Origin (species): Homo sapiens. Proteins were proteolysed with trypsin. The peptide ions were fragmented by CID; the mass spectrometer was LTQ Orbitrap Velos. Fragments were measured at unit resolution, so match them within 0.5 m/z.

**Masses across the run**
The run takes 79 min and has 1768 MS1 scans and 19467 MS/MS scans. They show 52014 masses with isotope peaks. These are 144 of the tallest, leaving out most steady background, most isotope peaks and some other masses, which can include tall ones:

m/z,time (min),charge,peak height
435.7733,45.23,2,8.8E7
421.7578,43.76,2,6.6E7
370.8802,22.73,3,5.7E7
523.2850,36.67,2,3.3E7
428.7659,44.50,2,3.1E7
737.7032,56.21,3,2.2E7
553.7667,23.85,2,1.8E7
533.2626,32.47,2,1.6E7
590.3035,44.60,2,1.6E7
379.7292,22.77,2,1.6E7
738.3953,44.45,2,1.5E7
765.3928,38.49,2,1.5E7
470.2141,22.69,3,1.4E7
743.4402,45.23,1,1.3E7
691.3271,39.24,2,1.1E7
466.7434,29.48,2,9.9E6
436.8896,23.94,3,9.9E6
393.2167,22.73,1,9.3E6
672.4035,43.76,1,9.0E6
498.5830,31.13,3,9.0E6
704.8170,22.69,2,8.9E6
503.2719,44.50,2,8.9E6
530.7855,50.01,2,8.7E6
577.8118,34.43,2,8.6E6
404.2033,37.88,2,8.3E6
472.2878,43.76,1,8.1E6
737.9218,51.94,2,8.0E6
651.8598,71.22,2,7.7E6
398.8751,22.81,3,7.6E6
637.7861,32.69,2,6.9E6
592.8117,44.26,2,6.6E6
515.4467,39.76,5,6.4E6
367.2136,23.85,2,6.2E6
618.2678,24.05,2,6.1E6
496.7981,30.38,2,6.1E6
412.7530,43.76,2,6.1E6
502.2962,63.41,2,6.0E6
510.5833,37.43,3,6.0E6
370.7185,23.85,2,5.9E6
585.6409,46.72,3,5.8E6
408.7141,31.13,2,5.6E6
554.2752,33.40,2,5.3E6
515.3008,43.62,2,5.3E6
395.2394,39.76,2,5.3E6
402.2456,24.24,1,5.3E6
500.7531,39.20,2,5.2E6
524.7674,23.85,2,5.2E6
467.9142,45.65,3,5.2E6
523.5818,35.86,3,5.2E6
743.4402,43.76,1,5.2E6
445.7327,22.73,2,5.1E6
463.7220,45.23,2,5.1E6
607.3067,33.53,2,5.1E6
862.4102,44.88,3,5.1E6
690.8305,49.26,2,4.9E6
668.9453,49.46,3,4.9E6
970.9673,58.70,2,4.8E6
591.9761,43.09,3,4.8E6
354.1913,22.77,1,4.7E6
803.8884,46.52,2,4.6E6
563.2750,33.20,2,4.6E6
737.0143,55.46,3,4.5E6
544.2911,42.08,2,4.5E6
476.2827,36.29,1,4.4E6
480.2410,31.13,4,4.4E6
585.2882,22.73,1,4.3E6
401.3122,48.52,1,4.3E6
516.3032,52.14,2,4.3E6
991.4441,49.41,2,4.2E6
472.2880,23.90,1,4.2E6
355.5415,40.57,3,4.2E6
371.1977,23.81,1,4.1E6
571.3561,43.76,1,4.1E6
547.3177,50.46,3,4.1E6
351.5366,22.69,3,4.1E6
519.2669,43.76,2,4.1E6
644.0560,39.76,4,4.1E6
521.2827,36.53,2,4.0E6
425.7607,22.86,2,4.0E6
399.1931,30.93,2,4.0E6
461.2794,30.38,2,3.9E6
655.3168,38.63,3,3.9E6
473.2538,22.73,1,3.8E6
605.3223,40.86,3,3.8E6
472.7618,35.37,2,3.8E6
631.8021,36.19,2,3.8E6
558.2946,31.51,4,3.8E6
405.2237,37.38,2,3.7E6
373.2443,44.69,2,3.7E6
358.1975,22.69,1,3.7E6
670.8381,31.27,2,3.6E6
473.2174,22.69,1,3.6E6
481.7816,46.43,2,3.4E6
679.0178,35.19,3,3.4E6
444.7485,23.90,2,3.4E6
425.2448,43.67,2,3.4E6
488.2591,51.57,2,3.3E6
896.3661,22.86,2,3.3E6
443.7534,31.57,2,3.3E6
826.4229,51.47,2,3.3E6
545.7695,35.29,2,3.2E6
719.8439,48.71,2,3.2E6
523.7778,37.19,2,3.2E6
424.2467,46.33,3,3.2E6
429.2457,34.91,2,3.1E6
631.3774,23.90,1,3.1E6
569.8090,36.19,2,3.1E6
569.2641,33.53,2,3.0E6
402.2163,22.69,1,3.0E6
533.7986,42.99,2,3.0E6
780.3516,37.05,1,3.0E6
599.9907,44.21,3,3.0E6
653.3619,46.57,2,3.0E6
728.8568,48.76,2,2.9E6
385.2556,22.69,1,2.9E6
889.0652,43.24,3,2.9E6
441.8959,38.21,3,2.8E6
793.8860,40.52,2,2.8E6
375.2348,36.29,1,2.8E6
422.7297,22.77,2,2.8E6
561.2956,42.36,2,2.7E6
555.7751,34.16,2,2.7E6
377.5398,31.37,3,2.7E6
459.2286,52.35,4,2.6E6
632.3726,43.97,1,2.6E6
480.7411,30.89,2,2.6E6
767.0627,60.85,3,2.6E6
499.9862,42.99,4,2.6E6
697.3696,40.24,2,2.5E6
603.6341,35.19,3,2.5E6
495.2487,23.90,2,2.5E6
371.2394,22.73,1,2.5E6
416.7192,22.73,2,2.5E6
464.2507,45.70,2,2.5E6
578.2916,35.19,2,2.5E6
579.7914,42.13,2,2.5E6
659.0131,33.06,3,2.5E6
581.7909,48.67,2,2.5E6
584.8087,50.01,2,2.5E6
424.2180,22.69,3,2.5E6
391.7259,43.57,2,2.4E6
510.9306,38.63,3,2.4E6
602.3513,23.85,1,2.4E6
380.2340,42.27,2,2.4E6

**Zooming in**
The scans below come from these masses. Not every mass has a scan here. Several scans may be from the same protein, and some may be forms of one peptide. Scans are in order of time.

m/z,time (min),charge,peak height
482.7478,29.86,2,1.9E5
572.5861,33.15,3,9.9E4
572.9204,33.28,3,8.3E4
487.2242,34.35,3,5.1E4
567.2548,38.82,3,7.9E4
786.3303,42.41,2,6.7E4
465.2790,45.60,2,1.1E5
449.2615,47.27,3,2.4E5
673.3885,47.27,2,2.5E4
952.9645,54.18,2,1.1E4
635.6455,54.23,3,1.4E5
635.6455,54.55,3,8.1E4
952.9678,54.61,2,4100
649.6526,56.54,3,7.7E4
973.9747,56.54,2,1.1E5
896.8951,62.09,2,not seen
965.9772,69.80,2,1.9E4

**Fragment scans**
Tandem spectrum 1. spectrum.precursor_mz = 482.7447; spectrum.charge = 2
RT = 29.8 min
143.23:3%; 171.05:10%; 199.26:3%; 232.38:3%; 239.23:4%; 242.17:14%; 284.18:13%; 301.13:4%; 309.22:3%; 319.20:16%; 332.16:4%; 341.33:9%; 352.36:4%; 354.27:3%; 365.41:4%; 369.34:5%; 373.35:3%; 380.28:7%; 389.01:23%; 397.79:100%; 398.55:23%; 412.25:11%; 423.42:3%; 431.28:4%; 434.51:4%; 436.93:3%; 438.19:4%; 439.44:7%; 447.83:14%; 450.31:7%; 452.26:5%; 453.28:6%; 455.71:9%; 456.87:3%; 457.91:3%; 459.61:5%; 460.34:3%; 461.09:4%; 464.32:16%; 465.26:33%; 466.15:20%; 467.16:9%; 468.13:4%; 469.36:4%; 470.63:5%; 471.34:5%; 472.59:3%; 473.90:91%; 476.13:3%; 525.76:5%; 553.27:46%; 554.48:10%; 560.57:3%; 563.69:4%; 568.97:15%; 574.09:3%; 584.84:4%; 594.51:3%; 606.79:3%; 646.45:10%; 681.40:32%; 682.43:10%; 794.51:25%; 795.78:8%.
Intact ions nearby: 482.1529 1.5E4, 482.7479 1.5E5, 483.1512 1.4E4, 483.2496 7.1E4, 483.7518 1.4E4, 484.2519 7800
Peak labels: {"319.20": "y3", "553.27": "y5", "681.40": "y6", "341.33": "y6++", "794.51": "y7", "397.79": "y7++", "171.05": "b2", "284.18": "b3", "412.25": "b4", "646.45": "b6", "301.13": "y3-H2O", "143.23": "a2", "473.90": "parent-H2O++", "682.43": "y6 isotope"}
Proposed sequence: AVLQSM(ox)SGR (0.99)

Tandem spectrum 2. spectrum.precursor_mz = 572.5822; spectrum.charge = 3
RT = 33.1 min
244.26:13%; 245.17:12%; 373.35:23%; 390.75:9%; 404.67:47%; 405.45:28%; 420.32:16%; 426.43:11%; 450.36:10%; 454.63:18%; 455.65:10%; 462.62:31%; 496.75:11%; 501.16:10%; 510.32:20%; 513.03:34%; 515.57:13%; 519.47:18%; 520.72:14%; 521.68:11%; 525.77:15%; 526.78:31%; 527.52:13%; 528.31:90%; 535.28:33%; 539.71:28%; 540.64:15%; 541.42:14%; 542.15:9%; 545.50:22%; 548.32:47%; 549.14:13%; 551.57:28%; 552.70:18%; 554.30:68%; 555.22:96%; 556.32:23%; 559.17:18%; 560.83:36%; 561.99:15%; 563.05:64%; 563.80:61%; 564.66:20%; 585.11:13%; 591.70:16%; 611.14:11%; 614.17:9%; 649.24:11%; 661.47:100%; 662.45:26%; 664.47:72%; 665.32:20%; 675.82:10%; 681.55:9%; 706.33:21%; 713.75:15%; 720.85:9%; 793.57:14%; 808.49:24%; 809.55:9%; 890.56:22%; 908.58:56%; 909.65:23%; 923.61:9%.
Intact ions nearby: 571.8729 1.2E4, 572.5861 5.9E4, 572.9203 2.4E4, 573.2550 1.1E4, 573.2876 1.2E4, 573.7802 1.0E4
Peak labels: {"535.28": "y5", "664.47": "y6", "528.31": "y9++", "585.11": "y10++", "548.32": "b6", "661.47": "b7", "808.49": "b8", "404.67": "b8++", "462.62": "b9++", "526.78": "b10++", "420.32": "y4 or b4", "549.14": "b6 isotope", "662.45": "b7 isotope", "665.32": "y6 isotope", "809.55": "b8 isotope"}
Proposed sequence: KGAYGALM(ox)DEEDEGSK (0.99)

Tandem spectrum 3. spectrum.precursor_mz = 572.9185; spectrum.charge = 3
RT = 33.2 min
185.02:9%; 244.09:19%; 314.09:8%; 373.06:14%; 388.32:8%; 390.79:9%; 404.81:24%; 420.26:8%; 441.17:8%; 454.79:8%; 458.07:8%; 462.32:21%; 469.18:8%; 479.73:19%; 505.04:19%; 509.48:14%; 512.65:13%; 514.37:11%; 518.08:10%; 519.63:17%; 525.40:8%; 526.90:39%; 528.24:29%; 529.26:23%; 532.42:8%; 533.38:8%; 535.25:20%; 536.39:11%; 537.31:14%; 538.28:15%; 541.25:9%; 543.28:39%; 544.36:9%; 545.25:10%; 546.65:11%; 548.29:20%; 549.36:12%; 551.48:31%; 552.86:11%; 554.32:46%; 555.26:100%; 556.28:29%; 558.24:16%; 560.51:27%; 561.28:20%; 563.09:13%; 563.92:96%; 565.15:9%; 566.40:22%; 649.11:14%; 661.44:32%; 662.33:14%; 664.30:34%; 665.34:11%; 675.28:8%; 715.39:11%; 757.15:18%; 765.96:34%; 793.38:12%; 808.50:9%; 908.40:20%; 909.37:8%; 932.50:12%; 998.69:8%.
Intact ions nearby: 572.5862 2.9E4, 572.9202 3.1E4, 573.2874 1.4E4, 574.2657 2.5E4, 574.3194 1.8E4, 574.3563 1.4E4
Peak labels: {"535.25": "y5", "664.30": "y6", "793.38": "y7", "908.40": "y8", "454.79": "y8++", "528.24": "y9++", "765.96": "y14++", "548.29": "b6", "661.44": "b7", "808.50": "b8", "404.81": "b8++", "462.32": "b9++", "526.90": "b10++", "420.26": "y4 or b4", "649.11": "y12++ or b12++", "662.33": "b7 isotope", "665.34": "y6 isotope", "909.37": "y8 isotope"}
Proposed sequence: KGAYGALM(ox)DEEDEGSK picked at isotope +1 (0.99)

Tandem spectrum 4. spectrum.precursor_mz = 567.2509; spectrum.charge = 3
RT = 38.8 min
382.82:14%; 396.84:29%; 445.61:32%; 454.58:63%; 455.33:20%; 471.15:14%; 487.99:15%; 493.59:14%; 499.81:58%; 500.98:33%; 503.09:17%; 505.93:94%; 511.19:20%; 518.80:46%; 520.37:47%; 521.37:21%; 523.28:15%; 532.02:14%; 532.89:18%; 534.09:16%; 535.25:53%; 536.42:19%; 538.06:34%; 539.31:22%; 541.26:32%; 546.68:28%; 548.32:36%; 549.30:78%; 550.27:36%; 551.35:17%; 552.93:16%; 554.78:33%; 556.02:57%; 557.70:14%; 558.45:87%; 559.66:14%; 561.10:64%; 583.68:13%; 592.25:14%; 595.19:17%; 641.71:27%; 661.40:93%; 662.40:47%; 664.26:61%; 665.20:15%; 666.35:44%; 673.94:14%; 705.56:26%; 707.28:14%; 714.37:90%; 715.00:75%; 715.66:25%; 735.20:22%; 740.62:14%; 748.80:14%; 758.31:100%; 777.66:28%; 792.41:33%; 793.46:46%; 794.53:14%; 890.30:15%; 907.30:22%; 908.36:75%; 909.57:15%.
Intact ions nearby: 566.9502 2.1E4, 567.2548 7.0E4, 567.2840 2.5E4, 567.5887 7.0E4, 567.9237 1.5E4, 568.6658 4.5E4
Against scan 2, this peptide measures about 15.99 Da lighter. Recurring here: that scan's b6, b7, y5 and y6. Shifted by that mass, divided by the ion's charge: scan 2's b8 to 792.41, b8++ to 396.84, b10++ to 518.80, y9++ to 520.37.
Peak labels: {"535.25": "y5", "664.26": "y6", "793.46": "y7", "908.36": "y8", "520.37": "y9++", "758.31": "y14++", "548.32": "b6", "661.40": "b7", "792.41": "b8", "396.84": "b8++", "518.80": "b10++", "705.56": "b13++", "454.58": "b9++ or y8++", "536.42": "y5 isotope", "662.40": "b7 isotope", "665.20": "y6 isotope", "794.53": "y7 isotope"}
Proposed sequence: KGAYGALMDEEDEGSK (0.99)

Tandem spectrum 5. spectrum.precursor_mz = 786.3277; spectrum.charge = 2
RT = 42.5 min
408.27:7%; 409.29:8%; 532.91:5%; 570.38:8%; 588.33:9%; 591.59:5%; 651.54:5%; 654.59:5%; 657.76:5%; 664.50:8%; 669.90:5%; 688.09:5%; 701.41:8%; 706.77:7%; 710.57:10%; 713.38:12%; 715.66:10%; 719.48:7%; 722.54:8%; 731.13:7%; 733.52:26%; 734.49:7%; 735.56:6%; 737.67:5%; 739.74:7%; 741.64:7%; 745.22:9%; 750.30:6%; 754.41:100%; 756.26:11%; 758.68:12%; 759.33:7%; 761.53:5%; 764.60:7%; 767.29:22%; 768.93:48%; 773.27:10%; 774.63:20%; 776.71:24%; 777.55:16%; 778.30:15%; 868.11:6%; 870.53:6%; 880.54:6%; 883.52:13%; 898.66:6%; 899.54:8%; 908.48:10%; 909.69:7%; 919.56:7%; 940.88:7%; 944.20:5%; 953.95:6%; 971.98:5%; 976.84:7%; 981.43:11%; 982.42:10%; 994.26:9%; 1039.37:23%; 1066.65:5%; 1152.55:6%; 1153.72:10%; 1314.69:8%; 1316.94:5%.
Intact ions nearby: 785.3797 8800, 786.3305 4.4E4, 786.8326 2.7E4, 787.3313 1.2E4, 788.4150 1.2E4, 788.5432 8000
Peak labels: {"1039.37": "y9", "722.54": "y13++", "761.53": "b8-H2O", "880.54": "a9", "908.48": "y8 or b9"}
Proposed sequence: GAYGALMDEEDEGSK (0.90)

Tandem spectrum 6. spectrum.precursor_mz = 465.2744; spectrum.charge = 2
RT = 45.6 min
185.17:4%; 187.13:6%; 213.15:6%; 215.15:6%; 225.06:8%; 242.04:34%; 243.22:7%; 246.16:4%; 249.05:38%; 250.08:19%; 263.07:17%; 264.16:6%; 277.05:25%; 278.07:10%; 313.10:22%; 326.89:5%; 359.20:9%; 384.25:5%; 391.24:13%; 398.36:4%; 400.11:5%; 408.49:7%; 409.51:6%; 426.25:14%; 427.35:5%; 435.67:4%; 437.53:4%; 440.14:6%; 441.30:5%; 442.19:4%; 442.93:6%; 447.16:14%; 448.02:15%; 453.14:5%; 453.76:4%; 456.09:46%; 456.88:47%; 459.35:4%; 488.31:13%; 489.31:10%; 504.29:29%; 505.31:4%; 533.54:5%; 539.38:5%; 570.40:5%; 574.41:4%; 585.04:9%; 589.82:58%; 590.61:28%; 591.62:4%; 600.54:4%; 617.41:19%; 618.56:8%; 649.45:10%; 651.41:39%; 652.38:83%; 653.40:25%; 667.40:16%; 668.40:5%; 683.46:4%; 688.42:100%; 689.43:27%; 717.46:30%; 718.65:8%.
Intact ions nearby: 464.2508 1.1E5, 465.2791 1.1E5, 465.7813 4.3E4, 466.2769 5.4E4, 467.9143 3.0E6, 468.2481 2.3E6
Peak labels: {"263.07": "y2", "391.24": "y3", "504.29": "y4", "617.41": "y5", "688.42": "y6", "242.04": "b2", "313.10": "b3", "426.25": "b4", "539.38": "b5", "667.40": "b6", "225.06": "b2-NH3", "649.45": "b6-H2O", "456.09": "parent-H2O++", "427.35": "b4 isotope", "505.31": "y4 isotope", "618.56": "y5 isotope", "668.40": "b6 isotope", "689.43": "y6 isotope"}
Proposed sequence: LQAILKPM(ox) (0.90); alternatively LQAILKP(ox)M (0.10)
These differ only in where the modification sits.

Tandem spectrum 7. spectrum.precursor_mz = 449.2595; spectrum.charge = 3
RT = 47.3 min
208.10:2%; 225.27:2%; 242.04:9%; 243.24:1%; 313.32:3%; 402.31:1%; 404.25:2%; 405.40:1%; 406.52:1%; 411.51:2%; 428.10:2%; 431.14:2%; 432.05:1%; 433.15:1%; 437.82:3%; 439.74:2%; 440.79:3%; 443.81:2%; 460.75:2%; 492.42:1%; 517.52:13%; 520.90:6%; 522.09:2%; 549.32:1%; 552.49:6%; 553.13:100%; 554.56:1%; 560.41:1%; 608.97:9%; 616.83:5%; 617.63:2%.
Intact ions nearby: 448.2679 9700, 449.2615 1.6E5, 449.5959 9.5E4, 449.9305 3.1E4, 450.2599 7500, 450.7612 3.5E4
Peak labels: {"404.25": "y6++", "460.75": "y7++", "517.52": "y8++", "553.13": "y9++", "616.83": "y10++", "242.04": "b2", "313.32": "b3", "520.90": "b9-H2O++"}
Proposed sequence: LQAILKPM(ox)M(ox)LR (0.99)

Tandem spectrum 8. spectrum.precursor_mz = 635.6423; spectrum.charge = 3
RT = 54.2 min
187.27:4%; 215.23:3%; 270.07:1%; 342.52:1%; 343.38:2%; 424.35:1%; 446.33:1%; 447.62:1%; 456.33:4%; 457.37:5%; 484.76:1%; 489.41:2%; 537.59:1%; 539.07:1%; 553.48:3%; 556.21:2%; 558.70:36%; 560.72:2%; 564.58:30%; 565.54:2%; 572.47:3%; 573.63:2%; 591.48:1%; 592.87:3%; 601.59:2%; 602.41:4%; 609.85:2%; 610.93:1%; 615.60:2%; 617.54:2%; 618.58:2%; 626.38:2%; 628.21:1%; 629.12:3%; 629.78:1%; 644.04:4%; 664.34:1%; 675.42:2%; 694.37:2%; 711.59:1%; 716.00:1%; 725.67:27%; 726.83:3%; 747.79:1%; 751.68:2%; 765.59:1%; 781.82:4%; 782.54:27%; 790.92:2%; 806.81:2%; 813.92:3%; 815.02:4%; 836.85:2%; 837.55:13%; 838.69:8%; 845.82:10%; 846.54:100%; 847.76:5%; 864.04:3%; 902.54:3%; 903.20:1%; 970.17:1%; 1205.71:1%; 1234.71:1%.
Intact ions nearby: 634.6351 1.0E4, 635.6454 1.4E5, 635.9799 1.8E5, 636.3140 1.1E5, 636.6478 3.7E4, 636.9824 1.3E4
Peak labels: {"457.37": "y4", "572.47": "y5", "644.04": "y10++", "725.67": "y11++", "781.82": "y12++", "845.82": "y13++", "564.58": "y13+++", "902.54": "y14++", "343.38": "b3", "456.33": "b4", "837.55": "b13++", "187.27": "a2"}
Proposed sequence: TIQLYEM(ox)YFKDPQGR (0.99)

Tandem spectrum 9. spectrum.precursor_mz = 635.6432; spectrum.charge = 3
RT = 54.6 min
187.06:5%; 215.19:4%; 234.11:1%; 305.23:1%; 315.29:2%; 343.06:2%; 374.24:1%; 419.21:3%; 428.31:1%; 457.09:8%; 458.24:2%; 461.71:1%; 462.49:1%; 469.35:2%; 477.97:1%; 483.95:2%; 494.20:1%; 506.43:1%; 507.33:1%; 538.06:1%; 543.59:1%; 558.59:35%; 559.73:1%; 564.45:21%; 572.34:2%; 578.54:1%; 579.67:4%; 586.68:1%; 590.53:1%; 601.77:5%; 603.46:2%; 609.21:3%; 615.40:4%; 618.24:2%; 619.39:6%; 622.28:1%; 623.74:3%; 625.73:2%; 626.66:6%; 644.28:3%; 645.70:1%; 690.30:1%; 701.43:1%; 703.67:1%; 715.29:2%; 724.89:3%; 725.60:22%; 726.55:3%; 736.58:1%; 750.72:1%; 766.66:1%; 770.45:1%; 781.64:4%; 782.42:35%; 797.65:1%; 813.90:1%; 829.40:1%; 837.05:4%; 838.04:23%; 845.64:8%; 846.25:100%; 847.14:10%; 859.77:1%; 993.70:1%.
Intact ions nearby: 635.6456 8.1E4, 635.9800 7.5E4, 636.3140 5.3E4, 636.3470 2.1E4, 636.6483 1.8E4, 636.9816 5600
The same precursor as scan 8 and at about the same time. Shared peaks include that scan's y4, y11++, y13++ and y13+++.
Peak labels: {"457.09": "y4", "725.60": "y11++", "846.25": "y13++", "564.45": "y13+++", "215.19": "b2", "619.39": "b5", "724.89": "b11++", "187.06": "a2", "315.29": "a3", "458.24": "y4 isotope"}
Proposed sequence: TIQLYEM(ox)YFKDPQGR (0.99)

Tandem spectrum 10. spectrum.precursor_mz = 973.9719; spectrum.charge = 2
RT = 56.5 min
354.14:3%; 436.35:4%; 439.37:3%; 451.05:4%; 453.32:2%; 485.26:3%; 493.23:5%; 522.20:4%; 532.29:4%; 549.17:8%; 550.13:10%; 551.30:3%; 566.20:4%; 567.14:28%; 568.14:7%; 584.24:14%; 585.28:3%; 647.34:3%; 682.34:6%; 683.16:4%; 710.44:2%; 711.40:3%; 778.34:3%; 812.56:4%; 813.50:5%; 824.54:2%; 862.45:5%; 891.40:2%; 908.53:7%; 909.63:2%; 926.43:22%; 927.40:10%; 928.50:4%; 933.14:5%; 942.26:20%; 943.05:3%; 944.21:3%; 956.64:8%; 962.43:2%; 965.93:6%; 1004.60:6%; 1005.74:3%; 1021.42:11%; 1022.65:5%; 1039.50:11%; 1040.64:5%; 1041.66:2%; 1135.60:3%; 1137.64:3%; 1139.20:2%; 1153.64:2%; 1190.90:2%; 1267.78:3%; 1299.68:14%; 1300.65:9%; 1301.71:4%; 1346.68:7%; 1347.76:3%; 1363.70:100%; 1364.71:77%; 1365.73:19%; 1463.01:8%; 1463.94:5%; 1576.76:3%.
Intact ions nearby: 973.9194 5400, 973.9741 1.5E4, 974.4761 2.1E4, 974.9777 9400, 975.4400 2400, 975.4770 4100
Peak labels: {"711.40": "y5", "926.43": "y7", "1039.50": "y8", "1363.70": "y11", "682.34": "y11++", "1576.76": "y13", "824.54": "y14++", "485.26": "b6", "584.24": "b7", "908.53": "b10", "1346.68": "y11-NH3", "354.14": "b5-NH3", "566.20": "b7-H2O", "567.14": "b7-NH3", "778.34": "b9-NH3", "891.40": "b10-NH3", "1004.60": "b11-NH3", "1021.42": "b11 or y8-H2O", "568.14": "b7-NH3 isotope", "585.28": "b7 isotope", "909.63": "b10 isotope", "927.40": "y7 isotope", "1005.74": "b11-NH3 isotope", "1040.64": "y8 isotope", "1347.76": "y11-NH3 isotope", "1364.71": "y11 isotope"}
Proposed sequence: GGGQANVPNLLNTM(ox)M(ox)ELR (0.90)

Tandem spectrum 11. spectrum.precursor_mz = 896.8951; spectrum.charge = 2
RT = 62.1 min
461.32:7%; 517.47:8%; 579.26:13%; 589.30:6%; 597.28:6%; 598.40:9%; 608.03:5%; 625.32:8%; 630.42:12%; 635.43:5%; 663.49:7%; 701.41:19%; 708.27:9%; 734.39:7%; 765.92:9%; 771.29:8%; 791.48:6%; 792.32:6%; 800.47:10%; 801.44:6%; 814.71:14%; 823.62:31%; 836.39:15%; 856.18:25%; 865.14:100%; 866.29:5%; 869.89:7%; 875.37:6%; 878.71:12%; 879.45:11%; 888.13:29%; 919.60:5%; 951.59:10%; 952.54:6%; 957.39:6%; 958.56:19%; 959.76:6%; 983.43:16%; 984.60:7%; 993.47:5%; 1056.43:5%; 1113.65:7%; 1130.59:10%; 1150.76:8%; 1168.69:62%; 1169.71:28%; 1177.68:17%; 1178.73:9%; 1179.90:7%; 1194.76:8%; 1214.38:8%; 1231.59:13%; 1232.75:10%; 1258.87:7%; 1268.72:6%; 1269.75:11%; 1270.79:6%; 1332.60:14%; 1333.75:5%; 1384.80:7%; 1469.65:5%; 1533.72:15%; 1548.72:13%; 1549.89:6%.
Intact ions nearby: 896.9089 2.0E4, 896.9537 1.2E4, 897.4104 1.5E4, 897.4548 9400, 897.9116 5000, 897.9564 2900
Peak labels: {"579.26": "y5", "708.27": "y6", "836.39": "y7", "983.43": "y8", "1130.59": "y9", "1231.59": "y10", "1332.60": "y11", "1548.72": "y13", "823.62": "y14++", "461.32": "b4", "957.39": "b8", "1214.38": "b10", "1533.72": "b13", "765.92": "y13-H2O++", "792.32": "b7-H2O", "635.43": "a6", "888.13": "parent-H2O++", "984.60": "y8 isotope", "1232.75": "y10 isotope", "1333.75": "y11 isotope", "1549.89": "y13 isotope"}
Proposed sequence: FPSETTFM(ox)QEFGDLK (0.90)

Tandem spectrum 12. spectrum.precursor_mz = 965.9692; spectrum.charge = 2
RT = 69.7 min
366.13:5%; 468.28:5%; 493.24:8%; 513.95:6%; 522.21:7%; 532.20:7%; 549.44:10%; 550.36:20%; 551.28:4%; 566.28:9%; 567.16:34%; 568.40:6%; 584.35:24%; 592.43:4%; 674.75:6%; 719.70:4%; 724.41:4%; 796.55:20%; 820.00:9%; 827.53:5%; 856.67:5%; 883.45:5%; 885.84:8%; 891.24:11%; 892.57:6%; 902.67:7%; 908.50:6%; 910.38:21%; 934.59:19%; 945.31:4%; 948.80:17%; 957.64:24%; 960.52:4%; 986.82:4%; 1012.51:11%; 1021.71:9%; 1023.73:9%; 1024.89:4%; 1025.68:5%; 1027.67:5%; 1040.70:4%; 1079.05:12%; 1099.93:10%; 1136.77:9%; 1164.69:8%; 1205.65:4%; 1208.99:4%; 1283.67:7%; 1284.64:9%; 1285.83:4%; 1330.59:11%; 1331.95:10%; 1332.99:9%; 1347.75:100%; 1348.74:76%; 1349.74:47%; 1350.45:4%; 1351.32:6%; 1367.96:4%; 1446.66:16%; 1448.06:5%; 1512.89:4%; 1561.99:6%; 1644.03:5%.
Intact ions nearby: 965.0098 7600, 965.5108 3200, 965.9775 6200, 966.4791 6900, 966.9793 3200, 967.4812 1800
Relative to scan 10, this peptide measures about 16.01 Da lighter. Shared peaks include scan 10's b7 and b10. Shifted by that mass: that scan's y7 to 910.38, y8 to 1023.73, y11 to 1347.75.
Peak labels: {"796.55": "y6", "910.38": "y7", "1023.73": "y8", "1136.77": "y9", "1347.75": "y11", "1446.66": "y12", "584.35": "b7", "908.50": "b10", "1021.71": "b11", "1367.96": "b14", "1644.03": "b16", "892.57": "y7-H2O", "1330.59": "y11-NH3", "468.28": "b6-NH3", "566.28": "b7-H2O", "567.16": "b7-NH3", "1024.89": "y8 isotope", "1348.74": "y11 isotope"}
Proposed sequence: GGGQANVPNLLNTMM(ox)ELR (0.60); alternatively GGGQANVPNLLNTM(ox)MELR (0.30)
These differ only in where the modification sits.

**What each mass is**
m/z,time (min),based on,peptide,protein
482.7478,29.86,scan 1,AVLQSM(ox)SGR,CHD7 (or a close relative)
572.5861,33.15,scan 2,KGAYGALM(ox)DEEDEGSK,CHD7 (or a close relative)
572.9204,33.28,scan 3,KGAYGALM(ox)DEEDEGSK picked at isotope +1,CHD7 (or a close relative)
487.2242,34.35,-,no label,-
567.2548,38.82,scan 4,KGAYGALMDEEDEGSK,CHD7 (or a close relative)
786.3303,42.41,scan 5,GAYGALMDEEDEGSK,CHD7 (or a close relative)
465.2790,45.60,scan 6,LQAILKPM(ox) (site uncertain),CHD7 (or a close relative)
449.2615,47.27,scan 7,LQAILKPM(ox)M(ox)LR,CHD7 (or a close relative)
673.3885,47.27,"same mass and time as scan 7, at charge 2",LQAILKPM(ox)M(ox)LR,CHD7 (or a close relative)
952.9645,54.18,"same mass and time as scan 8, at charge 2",TIQLYEM(ox)YFKDPQGR,CHD7
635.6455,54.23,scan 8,TIQLYEM(ox)YFKDPQGR,CHD7
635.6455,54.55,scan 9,TIQLYEM(ox)YFKDPQGR,CHD7
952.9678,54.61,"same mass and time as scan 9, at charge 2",TIQLYEM(ox)YFKDPQGR,CHD7
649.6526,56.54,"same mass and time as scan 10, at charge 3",GGGQANVPNLLNTM(ox)M(ox)ELR,CHD7
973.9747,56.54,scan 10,GGGQANVPNLLNTM(ox)M(ox)ELR,CHD7
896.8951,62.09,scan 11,FPSETTFM(ox)QEFGDLK,CHD7
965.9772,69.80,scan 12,GGGQANVPNLLNTMM(ox)ELR (site uncertain),CHD7

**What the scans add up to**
- Scans 1, 2, 3, 4, 5, 6, 7, 8, 9, 10, 11 and 12: 8 peptides of Chromodomain-helicase-DNA-binding protein 7 (CHD7, Q9P2D1). These scans cover residues 1055-1069, 1156-1170, 1178-1188, 1232-1249, 1437-1445 and 1466-1481 of its 2997 residues. 5 of the peptides could also come from a close relative.